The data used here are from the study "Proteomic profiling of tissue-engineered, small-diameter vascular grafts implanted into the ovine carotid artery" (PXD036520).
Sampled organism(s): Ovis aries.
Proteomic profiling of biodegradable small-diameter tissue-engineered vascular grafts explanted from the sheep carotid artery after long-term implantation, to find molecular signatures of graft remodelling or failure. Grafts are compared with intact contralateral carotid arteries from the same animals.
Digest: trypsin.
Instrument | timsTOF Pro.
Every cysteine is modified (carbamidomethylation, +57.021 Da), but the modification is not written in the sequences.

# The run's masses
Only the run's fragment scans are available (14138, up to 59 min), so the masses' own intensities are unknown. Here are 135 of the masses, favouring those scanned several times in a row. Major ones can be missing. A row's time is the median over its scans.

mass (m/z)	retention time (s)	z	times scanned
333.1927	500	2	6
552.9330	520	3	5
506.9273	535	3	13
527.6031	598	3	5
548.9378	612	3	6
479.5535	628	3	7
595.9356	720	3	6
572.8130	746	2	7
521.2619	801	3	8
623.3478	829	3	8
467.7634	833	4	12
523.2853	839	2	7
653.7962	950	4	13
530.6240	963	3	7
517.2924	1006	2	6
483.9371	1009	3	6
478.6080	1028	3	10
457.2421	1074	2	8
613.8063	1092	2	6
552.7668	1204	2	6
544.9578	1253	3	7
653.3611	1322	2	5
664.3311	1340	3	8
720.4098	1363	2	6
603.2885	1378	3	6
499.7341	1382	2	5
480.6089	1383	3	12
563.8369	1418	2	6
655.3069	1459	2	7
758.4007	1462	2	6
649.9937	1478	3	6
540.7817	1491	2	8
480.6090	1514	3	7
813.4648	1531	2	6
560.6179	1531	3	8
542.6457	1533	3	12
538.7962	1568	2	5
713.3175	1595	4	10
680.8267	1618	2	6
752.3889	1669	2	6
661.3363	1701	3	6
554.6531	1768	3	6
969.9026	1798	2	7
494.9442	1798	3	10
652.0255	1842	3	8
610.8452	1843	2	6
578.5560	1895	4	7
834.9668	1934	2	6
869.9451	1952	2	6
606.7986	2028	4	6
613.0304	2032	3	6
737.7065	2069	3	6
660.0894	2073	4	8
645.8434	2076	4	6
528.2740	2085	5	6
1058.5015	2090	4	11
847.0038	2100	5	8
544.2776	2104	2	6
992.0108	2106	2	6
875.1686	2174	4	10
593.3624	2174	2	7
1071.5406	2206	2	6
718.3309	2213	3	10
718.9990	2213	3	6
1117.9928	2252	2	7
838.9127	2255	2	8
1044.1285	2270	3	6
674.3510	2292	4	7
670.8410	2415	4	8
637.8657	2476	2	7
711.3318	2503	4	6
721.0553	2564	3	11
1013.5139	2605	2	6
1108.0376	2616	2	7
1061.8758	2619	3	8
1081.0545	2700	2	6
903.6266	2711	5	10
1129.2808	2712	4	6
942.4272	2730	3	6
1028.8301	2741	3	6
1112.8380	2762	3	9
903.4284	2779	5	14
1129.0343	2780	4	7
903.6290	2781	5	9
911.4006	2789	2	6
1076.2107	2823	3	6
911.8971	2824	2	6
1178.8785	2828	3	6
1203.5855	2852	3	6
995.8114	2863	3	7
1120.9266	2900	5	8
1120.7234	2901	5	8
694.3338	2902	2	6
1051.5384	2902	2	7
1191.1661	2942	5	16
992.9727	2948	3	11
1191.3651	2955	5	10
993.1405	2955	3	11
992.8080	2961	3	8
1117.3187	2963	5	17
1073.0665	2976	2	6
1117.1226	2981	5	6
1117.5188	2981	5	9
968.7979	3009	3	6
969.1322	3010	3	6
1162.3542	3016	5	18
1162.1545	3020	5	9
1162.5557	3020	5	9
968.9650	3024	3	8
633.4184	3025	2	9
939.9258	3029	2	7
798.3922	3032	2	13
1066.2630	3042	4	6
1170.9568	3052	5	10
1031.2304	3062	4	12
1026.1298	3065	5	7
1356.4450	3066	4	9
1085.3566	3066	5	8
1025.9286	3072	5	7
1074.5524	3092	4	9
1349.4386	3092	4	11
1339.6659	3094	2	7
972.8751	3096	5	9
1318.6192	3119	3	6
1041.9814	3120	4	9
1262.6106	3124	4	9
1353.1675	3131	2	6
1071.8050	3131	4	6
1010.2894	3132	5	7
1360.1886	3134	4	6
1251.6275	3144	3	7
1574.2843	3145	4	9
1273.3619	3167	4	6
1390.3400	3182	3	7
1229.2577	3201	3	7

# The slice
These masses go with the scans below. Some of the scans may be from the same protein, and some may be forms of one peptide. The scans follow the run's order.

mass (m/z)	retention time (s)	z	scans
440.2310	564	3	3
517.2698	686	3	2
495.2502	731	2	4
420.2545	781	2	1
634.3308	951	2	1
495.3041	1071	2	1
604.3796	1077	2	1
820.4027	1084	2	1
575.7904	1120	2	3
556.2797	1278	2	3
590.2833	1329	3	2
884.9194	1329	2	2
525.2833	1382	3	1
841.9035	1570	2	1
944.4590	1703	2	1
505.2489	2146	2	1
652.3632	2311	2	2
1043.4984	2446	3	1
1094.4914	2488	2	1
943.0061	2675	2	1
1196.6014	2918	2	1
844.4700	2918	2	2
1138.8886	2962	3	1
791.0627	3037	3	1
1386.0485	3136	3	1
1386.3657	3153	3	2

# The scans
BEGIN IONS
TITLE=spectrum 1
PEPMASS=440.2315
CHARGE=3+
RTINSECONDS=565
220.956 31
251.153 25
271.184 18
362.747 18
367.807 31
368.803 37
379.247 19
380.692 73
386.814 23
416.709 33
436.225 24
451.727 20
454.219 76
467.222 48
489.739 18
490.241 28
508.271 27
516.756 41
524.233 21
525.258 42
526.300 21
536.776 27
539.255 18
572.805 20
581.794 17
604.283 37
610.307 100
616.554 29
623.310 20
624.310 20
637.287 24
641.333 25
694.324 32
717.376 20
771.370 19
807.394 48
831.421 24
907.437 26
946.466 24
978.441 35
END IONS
Potential peptides: {"VGLAAHEDIHKE": 0.99}
Peak identities: 379.247 int(IHK) | 454.219 y(7) 2+ | 489.739 y(8) 2+ | 525.258 y(9) 2+ | 526.300 y(4) | 572.805 y(10)-H2O 2+ | 581.794 y(10) 2+ | 610.307 y(11) 2+ | 623.310 y(5)-H2O | 624.310 y(5)-NH3 | 641.333 y(5) | 907.437 y(7)

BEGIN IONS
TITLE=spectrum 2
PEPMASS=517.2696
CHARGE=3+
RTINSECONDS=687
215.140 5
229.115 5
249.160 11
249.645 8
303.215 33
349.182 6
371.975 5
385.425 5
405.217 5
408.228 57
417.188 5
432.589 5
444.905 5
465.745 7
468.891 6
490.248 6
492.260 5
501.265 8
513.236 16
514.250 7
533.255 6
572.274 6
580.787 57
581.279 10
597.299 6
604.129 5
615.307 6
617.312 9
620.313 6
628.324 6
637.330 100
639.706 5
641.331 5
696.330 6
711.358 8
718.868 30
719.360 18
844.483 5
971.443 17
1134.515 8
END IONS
Potential peptides: {"IYLETDPSGRDKR": 0.99}
Peak identities: 249.160 a(2) | 303.215 y(2) | 408.228 y(7) 2+ | 465.745 y(8) 2+ | 501.265 b(4)-H2O | 572.274 y(10)-NH3 2+ | 580.787 y(10) 2+ | 628.324 y(11)-H2O 2+ | 637.330 y(11) 2+ | 718.868 y(12) 2+

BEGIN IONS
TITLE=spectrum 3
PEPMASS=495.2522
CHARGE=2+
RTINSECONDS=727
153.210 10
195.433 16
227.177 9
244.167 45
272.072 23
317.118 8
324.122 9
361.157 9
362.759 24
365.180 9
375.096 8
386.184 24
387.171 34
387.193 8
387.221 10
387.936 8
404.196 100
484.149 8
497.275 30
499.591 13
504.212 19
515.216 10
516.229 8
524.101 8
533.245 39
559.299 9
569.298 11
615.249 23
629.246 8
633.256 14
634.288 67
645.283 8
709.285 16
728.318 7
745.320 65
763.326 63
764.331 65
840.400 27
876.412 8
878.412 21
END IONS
Potential peptides: {"LLETECPK": 0.99}
Peak identities: 227.177 b(2) | 244.167 y(2) | 386.184 y(3)-H2O | 387.171 y(3)-NH3 | 404.196 y(3) | 533.245 y(4) | 634.288 y(5) | 728.318 b(6)-H2O | 745.320 y(6)-H2O | 763.326 y(6) | 876.412 y(7)

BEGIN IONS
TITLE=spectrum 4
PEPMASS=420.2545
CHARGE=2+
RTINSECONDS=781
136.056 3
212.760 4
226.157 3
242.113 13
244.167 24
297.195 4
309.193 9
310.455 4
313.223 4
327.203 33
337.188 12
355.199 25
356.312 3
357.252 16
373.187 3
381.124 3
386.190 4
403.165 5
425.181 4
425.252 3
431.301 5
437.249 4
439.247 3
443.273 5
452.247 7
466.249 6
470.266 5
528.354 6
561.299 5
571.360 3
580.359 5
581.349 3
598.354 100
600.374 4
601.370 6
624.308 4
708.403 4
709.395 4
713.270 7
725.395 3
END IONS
Potential peptides: {"LQPGSIPK": 0.90}
Peak identities: 226.157 y(2)-H2O | 242.113 int(PGS) | 244.167 y(2) | 355.199 y(7)-NH3 2+ | 357.252 y(3) | 452.247 int(PGSIP) | 598.354 y(6) | 708.403 y(7)-H2O | 709.395 y(7)-NH3

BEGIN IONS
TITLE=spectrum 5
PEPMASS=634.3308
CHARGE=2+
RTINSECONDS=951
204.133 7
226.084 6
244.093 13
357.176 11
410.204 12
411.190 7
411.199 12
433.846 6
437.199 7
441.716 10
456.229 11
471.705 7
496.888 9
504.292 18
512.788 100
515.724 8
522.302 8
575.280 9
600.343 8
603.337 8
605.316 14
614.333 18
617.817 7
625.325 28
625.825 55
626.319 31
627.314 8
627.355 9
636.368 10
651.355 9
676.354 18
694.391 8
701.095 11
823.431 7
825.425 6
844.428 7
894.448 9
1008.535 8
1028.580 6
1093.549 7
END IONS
Potential peptides: {"QDIAFAYQRR": 0.90}
Peak identities: 226.084 b(2)-H2O | 244.093 b(2) | 357.176 b(3) | 410.204 b(4)-H2O | 411.190 b(4)-NH3 | 512.788 y(8) 2+ | 575.280 b(5) | 605.316 y(4)-NH3 | 625.325 prec-H2O 2+ | 625.825 prec-NH3 2+ | 676.354 y(5)-NH3 | 823.431 y(6)-NH3 | 894.448 y(7)-NH3 | 1093.549 b(9)

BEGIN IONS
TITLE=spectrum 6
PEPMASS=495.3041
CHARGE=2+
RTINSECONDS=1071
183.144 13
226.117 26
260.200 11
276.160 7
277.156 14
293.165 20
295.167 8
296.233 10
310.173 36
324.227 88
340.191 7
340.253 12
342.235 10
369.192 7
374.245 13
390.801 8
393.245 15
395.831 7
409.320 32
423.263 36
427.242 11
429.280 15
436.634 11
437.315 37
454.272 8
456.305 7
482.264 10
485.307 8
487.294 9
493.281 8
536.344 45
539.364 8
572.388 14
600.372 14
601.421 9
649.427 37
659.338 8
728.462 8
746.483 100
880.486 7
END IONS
Potential peptides: {"DKPLIIYK": 0.99}
Peak identities: 226.117 b(2)-H2O | 277.156 int(IY) | 310.173 y(2) | 324.227 int(PLI) | 423.263 y(3) | 429.280 y(7)-NH3 2+ | 437.315 int(PLII) | 454.272 b(4) | 536.344 y(4) | 600.372 int(PLIIY) | 649.427 y(5) | 746.483 y(6)

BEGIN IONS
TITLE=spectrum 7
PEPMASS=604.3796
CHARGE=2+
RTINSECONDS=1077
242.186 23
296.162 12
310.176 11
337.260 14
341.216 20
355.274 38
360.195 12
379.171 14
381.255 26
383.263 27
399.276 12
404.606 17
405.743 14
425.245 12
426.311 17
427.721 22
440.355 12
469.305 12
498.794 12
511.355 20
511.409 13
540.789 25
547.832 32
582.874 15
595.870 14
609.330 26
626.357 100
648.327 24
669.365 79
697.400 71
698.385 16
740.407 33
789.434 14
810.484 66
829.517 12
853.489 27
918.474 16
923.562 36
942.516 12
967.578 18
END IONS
Potential peptides: {"IK[Carbamyl]IIAPPERK": 0.60, "[Carbamyl]-IKIIAPPERK": 0.25}
Peak identities (best match): 381.255 b(3)-NH3 | 405.743 y(7) 2+ | 511.355 b(4) | 547.832 y(9) 2+ | 595.870 prec-NH3 2+ | 609.330 y(5)-NH3 | 626.357 y(5) | 697.400 y(6) | 810.484 y(7) | 923.562 y(8)

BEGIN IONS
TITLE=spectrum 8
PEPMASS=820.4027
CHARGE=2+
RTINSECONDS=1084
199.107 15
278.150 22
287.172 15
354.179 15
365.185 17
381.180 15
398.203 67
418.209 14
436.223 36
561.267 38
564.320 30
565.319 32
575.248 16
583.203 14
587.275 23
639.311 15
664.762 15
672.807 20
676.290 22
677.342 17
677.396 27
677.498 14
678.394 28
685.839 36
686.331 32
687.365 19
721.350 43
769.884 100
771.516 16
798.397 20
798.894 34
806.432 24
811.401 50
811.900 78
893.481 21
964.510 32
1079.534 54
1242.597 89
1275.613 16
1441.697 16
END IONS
Potential peptides: {"TPAQYDASELKASMK": 0.99}
Peak identities: 199.107 b(2) | 278.150 y(2) | 287.172 int(KAS) | 365.185 y(3) | 381.180 b(4)-NH3 | 398.203 b(4) | 418.209 y(4)-H2O | 436.223 y(4) | 561.267 b(5) | 564.320 y(5) | 575.248 int(PAQYD) | 676.290 b(6) | 677.396 y(6) | 685.839 y(12) 2+ | 721.350 y(13) 2+ | 769.884 y(14) 2+ | 806.432 y(7) | 811.401 prec-H2O 2+ | 811.900 prec-NH3 2+ | 893.481 y(8) | 964.510 y(9) | 1079.534 y(10) | 1242.597 y(11) | 1275.613 b(12) | 1441.697 y(13)

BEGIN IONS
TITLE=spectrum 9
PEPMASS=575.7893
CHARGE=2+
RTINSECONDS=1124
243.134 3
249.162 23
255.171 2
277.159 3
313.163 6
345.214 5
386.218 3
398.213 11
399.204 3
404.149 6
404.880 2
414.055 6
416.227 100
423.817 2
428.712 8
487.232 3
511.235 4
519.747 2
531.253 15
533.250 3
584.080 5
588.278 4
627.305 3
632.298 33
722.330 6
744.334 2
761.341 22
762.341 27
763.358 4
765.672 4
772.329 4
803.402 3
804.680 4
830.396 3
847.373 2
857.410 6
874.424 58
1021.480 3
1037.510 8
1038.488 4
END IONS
Potential peptides: {"IYLETDPSGR": 0.99}
Peak identities: 243.134 int(LE) | 249.162 a(2) | 277.159 b(2) | 398.213 y(4)-H2O | 399.204 y(4)-NH3 | 416.227 y(4) | 428.712 y(8)-H2O 2+ | 531.253 y(5) | 632.298 y(6) | 761.341 y(7) | 857.410 y(8)-NH3 | 874.424 y(8) | 1037.510 y(9)

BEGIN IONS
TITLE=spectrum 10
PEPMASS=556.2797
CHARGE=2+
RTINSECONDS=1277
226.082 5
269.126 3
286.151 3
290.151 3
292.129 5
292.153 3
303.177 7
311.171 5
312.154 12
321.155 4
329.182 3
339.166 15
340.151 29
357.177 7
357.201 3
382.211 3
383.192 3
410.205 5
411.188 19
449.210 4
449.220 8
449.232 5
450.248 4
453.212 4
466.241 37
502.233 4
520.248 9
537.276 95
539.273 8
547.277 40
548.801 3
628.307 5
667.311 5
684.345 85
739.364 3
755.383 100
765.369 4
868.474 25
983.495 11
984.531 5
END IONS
Potential peptides: {"QDIAFAYQR": 0.99}
Peak identities: 226.082 b(2)-H2O | 286.151 y(2)-NH3 | 290.151 int(AFA) | 292.129 int(YQ) | 303.177 y(2) | 329.182 a(3) | 339.166 b(3)-H2O | 340.151 b(3)-NH3 | 357.177 b(3) | 410.205 b(4)-H2O | 411.188 b(4)-NH3 | 449.210 y(3)-NH3 | 453.212 int(AFAY) | 466.241 y(3) | 520.248 y(4)-NH3 | 537.276 y(4) | 547.277 prec-H2O 2+ | 628.307 b(6)-H2O | 667.311 y(5)-NH3 | 684.345 y(5) | 755.383 y(6) | 868.474 y(7) | 983.495 y(8)

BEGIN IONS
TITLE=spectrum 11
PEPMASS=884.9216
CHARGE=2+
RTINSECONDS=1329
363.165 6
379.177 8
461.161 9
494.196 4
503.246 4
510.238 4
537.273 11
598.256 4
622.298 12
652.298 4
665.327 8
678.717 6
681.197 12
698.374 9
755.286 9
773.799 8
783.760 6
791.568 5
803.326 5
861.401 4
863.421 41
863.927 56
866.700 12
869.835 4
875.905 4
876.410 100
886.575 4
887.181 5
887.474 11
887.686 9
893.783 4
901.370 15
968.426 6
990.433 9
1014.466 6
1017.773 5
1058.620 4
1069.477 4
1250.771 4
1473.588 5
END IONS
Potential peptides: {"[Carbamyl]-SNEQRQDIAFAYQR": 0.25, "something else": 0.75}
Peak identities: 363.165 int(AYQ) | 537.273 y(4) | 652.298 b(11) 2+ | 875.905 prec-H2O 2+ | 876.410 prec-NH3 2+ | 901.370 b(7) | 1014.466 b(8)

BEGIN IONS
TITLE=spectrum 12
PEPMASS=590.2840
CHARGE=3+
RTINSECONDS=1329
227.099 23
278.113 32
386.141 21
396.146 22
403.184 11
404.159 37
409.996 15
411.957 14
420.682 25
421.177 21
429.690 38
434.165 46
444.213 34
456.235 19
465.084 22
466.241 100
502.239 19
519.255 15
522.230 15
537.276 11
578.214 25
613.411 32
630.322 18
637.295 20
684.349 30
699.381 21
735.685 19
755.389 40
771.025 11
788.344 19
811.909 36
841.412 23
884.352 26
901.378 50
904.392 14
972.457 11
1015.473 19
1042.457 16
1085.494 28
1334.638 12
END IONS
Potential peptides: no confident match

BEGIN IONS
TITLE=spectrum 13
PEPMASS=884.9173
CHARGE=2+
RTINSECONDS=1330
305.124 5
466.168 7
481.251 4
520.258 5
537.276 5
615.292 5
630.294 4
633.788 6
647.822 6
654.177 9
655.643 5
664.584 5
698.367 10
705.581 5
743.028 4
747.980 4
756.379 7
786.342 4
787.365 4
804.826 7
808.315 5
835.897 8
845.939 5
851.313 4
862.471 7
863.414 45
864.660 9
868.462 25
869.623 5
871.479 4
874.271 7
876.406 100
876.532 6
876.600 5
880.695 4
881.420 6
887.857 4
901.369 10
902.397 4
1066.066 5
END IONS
Potential peptides: {"[Carbamyl]-SNEQRQDIAFAYQR": 0.35, "something else": 0.65}
Peak identities: 537.276 y(4) | 786.342 b(6) | 868.462 y(7) | 876.406 prec-NH3 2+ | 901.369 b(7)

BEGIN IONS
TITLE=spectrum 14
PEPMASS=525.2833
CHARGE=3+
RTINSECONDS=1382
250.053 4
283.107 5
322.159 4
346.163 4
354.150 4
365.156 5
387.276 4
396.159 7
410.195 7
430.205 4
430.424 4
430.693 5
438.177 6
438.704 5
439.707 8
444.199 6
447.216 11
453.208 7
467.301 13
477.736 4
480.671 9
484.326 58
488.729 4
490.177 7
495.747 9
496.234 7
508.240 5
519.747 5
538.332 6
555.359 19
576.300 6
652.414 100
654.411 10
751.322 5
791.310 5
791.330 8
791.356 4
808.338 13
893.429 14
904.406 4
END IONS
Potential peptides: unassigned

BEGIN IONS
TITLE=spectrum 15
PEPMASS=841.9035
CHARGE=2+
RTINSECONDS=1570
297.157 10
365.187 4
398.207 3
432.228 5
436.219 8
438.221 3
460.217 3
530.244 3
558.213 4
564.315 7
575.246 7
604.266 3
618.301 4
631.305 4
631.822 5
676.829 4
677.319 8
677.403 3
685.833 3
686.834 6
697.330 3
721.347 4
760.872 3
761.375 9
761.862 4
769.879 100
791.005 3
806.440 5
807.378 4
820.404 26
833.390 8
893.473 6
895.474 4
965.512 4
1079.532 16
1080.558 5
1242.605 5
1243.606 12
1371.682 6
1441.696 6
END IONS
Against scan 8, the neutral mass is about 43.00 Da heavier. The peaks in common include that scan's y(7), y(8), y(10), y(11), y(12) 2+, y(13), y(13) 2+ and y(14) 2+. Shifted by that mass: scan 8's b(5) to 604.266.
Potential peptides: {"[Carbamyl]-TPAQYDASELKASMK": 0.85, "something else": 0.15}
Peak identities: 297.157 int(PAQ) | 365.187 y(3) | 436.219 y(4) | 460.217 int(PAQY) | 564.315 y(5) | 575.246 int(PAQYD) | 604.266 b(5) | 676.829 y(12)-H2O 2+ | 677.319 y(12)-NH3 2+ | 677.403 y(6) | 685.833 y(12) 2+ | 721.347 y(13) 2+ | 760.872 y(14)-H2O 2+ | 761.375 y(14)-NH3 2+ | 769.879 y(14) 2+ | 806.440 y(7) | 833.390 prec-NH3 2+ | 893.473 y(8) | 1079.532 y(10) | 1242.605 y(11) | 1441.696 y(13)

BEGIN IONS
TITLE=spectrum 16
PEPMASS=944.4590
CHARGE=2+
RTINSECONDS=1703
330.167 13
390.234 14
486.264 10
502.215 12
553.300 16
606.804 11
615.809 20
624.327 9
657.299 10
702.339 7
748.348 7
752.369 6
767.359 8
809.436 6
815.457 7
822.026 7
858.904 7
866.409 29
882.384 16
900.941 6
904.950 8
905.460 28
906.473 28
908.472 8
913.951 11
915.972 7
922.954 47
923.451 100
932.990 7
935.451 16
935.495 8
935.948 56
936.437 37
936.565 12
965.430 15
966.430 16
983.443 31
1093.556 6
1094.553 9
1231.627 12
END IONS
Potential peptides: {"[Carbamyl]-LSLEGDHSTPPSAYGSVK": 0.85, "something else": 0.15}
Peak identities: 330.167 int(SLE) | 390.234 y(4) | 486.264 b(4) | 553.300 y(5) | 606.804 y(12)-H2O 2+ | 615.809 y(12) 2+ | 624.327 y(6) | 866.409 y(17) 2+ | 882.384 b(8) | 905.460 y(9) | 935.451 prec-H2O 2+ | 935.948 prec-NH3 2+ | 965.430 b(9)-H2O | 966.430 b(9)-H2O iso1 | 983.443 b(9) | 1093.556 y(11)

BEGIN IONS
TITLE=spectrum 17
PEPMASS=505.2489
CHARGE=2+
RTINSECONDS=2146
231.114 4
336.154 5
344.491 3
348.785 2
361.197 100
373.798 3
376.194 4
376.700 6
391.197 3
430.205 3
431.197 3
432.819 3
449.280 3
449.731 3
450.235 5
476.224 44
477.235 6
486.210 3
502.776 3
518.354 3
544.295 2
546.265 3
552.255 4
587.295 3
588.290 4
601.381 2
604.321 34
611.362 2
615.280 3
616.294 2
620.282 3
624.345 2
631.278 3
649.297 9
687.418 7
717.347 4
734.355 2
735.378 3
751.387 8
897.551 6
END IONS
Potential peptides: {"[Gln->pyro-Glu]-QFFKDWR": 0.99}
Peak identities: 231.114 a(2) | 361.197 y(2) | 376.194 y(5) 2+ | 391.197 int(FKD) | 430.205 int(KDW) | 449.731 y(6) 2+ | 476.224 y(3) | 587.295 y(4)-NH3 | 604.321 y(4) | 649.297 b(5) | 734.355 y(5)-NH3 | 751.387 y(5)

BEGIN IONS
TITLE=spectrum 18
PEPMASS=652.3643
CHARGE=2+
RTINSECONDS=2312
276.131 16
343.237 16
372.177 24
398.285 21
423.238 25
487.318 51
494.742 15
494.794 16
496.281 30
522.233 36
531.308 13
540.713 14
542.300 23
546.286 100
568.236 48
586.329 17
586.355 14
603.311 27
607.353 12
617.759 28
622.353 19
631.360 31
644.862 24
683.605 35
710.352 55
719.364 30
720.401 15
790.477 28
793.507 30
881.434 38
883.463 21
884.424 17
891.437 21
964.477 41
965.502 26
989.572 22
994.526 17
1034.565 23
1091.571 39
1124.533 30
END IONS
Potential peptides: {"LVPLCNVLYGR": 0.90}
Peak identities: 546.286 y(9) 2+ | 607.353 y(5) | 881.434 y(7) | 994.526 y(8) | 1091.571 y(9)

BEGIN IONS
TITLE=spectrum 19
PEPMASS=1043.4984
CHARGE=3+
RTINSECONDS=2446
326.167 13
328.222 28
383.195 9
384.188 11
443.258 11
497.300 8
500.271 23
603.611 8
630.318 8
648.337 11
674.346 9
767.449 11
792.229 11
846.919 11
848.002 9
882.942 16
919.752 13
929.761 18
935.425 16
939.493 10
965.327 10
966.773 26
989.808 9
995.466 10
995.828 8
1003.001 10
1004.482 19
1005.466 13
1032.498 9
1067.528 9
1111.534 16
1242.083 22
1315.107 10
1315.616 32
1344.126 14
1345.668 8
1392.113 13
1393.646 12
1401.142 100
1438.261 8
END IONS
Potential peptides: {"IVTSTYKGGEGAHYNLAIEESCTFGDPIV": 0.60, "something else": 0.40}
Peak identities: 328.222 y(3) | 383.195 int(GDPI) | 443.258 y(4) | 500.271 y(5) | 995.466 y(9) | 1003.001 b(19) 2+ | 1067.528 b(20) 2+ | 1315.107 b(24) 2+ | 1392.113 b(26)-H2O 2+ | 1401.142 b(26) 2+

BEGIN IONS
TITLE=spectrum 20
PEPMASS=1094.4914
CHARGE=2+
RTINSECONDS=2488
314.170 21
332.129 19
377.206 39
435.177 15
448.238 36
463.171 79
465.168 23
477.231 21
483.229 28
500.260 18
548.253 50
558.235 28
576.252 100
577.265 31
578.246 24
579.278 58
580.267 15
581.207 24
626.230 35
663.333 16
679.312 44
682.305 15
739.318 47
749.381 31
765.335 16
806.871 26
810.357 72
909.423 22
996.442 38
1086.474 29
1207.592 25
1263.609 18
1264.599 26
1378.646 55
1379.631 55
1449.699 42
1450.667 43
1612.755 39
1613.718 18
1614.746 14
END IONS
Potential peptides: {"MMAEIYAN[Deamidated]GPISCGIMATEK": 0.70, "something else": 0.30}
Peak identities: 314.170 int(AEI) | 332.129 int(MAE) | 377.206 y(3) | 435.177 a(4) | 448.238 y(4) | 463.171 b(4) | 558.235 b(5)-H2O | 576.252 b(5) | 579.278 y(5) | 739.318 b(6) | 749.381 y(7) | 806.871 y(15) 2+ | 810.357 b(7) | 909.423 y(8) | 996.442 y(9) | 1263.609 y(12) | 1378.646 y(13) | 1449.699 y(14) | 1612.755 y(15)

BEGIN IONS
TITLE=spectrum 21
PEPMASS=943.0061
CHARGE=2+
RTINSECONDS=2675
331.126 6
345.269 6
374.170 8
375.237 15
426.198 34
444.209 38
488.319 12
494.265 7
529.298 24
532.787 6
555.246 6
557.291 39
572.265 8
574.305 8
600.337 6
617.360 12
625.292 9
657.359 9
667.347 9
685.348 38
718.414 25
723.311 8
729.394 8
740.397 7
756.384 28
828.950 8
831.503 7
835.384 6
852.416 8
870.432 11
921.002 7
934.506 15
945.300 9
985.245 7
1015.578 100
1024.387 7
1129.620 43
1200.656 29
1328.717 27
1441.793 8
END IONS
Potential peptides: {"DIGSALQANPSLTELSLR": 0.99}
Peak identities: 375.237 y(3) | 426.198 b(5)-H2O | 444.209 b(5) | 488.319 y(4) | 529.298 a(6) | 557.291 b(6) | 600.337 y(5)-NH3 | 617.360 y(5) | 657.359 a(7) | 667.347 b(7)-H2O | 685.348 b(7) | 718.414 y(6) | 756.384 b(8) | 828.950 y(16) 2+ | 831.503 y(7) | 852.416 b(9)-H2O | 870.432 b(9) | 1015.578 y(9) | 1129.620 y(10) | 1200.656 y(11) | 1328.717 y(12) | 1441.793 y(13)

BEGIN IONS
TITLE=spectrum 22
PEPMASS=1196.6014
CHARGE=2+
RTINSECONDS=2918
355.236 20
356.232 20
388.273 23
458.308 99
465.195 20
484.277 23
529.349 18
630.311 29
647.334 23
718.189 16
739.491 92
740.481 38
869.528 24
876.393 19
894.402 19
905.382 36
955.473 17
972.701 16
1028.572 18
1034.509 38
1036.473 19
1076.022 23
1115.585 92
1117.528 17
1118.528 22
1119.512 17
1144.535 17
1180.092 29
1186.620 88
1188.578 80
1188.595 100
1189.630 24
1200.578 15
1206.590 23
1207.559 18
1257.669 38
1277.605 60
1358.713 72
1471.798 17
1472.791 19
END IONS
Potential peptides: {"LQLEYCNLTAASCEPLAAVLR": 0.99}
Peak identities: 355.236 b(3) | 458.308 y(4) | 484.277 b(4) | 529.349 y(5) | 630.311 b(5)-NH3 | 647.334 b(5) | 739.491 y(7) | 1028.572 y(9) | 1034.509 b(8) | 1076.022 y(19) 2+ | 1115.585 y(10) | 1117.528 b(9)-H2O | 1118.528 b(9)-NH3 | 1186.620 y(11) | 1188.578 b(10)-H2O | 1206.590 b(10) | 1257.669 y(12) | 1277.605 b(11) | 1358.713 y(13) | 1471.798 y(14) | 1472.791 y(14) iso1

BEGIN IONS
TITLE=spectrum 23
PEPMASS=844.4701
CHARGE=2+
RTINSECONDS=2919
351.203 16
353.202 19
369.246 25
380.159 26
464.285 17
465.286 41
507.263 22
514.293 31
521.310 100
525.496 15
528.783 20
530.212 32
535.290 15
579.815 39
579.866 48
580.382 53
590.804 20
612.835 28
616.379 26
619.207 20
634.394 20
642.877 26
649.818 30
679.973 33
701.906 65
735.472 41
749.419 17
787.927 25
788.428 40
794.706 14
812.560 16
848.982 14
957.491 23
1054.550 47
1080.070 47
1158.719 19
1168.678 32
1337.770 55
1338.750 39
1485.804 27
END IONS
Potential peptides: {"IGDEDIGRVVIGLFGK": 0.90}
Peak identities: 351.203 y(3) | 464.285 y(4) | 521.310 y(5) | 530.212 b(5) | 579.866 y(11) 2+ | 612.835 b(12) 2+ | 634.394 y(6) | 701.906 y(13) 2+ | 787.927 y(15) 2+ | 788.428 y(15) 2+ iso1 | 1054.550 b(10) | 1158.719 y(11)

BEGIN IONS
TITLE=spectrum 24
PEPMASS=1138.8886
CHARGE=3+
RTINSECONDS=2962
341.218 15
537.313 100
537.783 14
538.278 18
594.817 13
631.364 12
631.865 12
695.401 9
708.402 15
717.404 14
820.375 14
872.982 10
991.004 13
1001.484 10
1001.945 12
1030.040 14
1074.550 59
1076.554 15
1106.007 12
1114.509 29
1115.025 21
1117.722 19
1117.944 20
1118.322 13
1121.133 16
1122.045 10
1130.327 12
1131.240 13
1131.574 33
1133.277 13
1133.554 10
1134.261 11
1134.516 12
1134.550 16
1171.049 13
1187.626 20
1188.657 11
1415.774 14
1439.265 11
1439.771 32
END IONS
Potential peptides: {"TAEEFLEQMNYSTNTQIQVLPEGGETPIFK": 0.60, "something else": 0.40}
Peak identities: 537.783 y(10) 2+ | 820.375 b(7) | 1030.040 y(19) 2+ | 1074.550 y(10) | 1187.626 y(11)

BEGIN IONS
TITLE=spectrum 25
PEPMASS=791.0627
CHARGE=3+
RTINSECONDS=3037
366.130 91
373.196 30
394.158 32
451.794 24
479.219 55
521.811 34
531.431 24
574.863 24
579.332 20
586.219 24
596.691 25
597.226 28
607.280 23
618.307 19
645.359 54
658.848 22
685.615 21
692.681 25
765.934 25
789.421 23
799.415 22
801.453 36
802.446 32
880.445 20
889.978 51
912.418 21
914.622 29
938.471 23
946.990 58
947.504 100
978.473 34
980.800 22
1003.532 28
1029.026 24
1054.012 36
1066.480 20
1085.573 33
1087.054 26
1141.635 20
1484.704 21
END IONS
Potential peptides: {"SDYLNTFELMDKLGENLQLK": 0.90}
Peak identities: 366.130 b(3) | 479.219 b(4) | 521.811 y(9) 2+ | 579.332 y(10) 2+ | 801.453 y(7) | 889.978 y(15) 2+ | 938.471 y(16)-NH3 2+ | 946.990 y(16) 2+ | 1003.532 y(17) 2+ | 1066.480 b(9)-NH3

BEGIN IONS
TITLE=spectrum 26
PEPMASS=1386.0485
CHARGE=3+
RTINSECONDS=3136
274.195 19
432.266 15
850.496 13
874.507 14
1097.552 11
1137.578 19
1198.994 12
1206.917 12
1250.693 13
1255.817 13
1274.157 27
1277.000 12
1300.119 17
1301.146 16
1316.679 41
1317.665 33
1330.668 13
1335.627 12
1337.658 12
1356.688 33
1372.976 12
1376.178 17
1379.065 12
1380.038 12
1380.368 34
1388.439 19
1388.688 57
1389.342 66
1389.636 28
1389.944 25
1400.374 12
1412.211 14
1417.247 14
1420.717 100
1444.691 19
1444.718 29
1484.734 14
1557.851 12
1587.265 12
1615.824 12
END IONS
Potential peptides: {"ETLKELSLAGNGLGDEGAQLLCESLLQPGCQLESLWVK": 0.60, "something else": 0.40}
Peak identities: 432.266 y(3) | 874.507 y(7) | 1316.679 y(11) | 1356.688 b(26) 2+ | 1380.038 prec-H2O 3+ | 1380.368 prec-NH3 3+ | 1412.211 b(27)-NH3 2+ | 1420.717 b(27) 2+ | 1444.718 y(12)

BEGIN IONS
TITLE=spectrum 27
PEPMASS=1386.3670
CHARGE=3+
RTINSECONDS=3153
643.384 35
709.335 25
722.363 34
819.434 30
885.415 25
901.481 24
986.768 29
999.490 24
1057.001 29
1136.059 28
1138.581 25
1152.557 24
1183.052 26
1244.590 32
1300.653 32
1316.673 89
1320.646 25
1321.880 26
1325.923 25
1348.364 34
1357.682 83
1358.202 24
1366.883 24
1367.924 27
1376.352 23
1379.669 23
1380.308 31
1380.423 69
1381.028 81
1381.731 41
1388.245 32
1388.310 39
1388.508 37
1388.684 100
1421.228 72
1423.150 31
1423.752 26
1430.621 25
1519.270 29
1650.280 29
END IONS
Potential peptides: unassigned

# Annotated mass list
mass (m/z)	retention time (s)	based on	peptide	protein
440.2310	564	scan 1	VGLAAHEDIHKE	S100A8
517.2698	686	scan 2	IYLETDPSGRDKR	SCIN
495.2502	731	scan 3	LLETECPK	S100A8
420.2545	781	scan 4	LQPGSIPK	CNN2
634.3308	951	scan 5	QDIAFAYQRR	ANXA2
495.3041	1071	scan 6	DKPLIIYK	SCIN
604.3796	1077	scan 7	IK[Carbamyl]IIAPPERK (site uncertain)	ACTB
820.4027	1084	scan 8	TPAQYDASELKASMK	ANXA2
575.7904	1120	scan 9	IYLETDPSGR	SCIN
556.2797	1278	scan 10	QDIAFAYQR	ANXA2
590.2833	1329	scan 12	unknown	-
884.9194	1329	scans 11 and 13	[Carbamyl]-SNEQRQDIAFAYQR (only a guess)	ANXA2, if the peptide is right
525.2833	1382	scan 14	unknown	-
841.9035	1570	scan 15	[Carbamyl]-TPAQYDASELKASMK	ANXA2
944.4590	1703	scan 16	[Carbamyl]-LSLEGDHSTPPSAYGSVK	ANXA2
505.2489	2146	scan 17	[Gln->pyro-Glu]-QFFKDWR	SCIN
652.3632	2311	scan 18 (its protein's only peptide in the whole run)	LVPLCNVLYGR	BST1 (rests on one peptide)
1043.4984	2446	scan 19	IVTSTYKGGEGAHYNLAIEESCTFGDPIV (uncertain)	CTSZ, if the peptide is right
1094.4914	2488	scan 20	MMAEIYAN[Deamidated]GPISCGIMATEK (uncertain)	CTSZ, if the peptide is right
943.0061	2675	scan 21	DIGSALQANPSLTELSLR	RNH1
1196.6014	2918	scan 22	LQLEYCNLTAASCEPLAAVLR	RNH1
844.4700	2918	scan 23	IGDEDIGRVVIGLFGK	PPIB
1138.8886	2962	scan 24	TAEEFLEQMNYSTNTQIQVLPEGGETPIFK (uncertain)	SCIN, if the peptide is right
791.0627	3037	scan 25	SDYLNTFELMDKLGENLQLK	a variant or close relative of IDH1
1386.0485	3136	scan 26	ETLKELSLAGNGLGDEGAQLLCESLLQPGCQLESLWVK (uncertain)	RNH1, if the peptide is right
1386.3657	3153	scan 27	unknown	-

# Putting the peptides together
- Scans 1 and 3: 2 peptides of S100 calcium binding protein A8 (S100A8, A0AC11DZN8). These scans cover residues 37-44 and 78-89 of its 89 residues.
- Scans 2, 6, 9 and 17: 4 peptides of Scinderin (SCIN, A0AC11AS03). These scans cover residues 342-348, 488-495 and 676-688 of its 715 residues. Scan 24 may belong here too.
- Scans 5, 8, 10, 15 and 16: 4 peptides of Annexin A2 (ANXA2, A2SW69). These scans cover residues 11-28, 69-78 and 105-119 of its 339 residues. Scans 11 and 13 may belong here too.
- Scans 21 and 22: 2 peptides of Ribonuclease/angiogenin inhibitor 1 (RNH1, A0AC11CXZ0). These scans cover residues 101-118 and 201-221 of its 515 residues. Scan 26 may belong here too.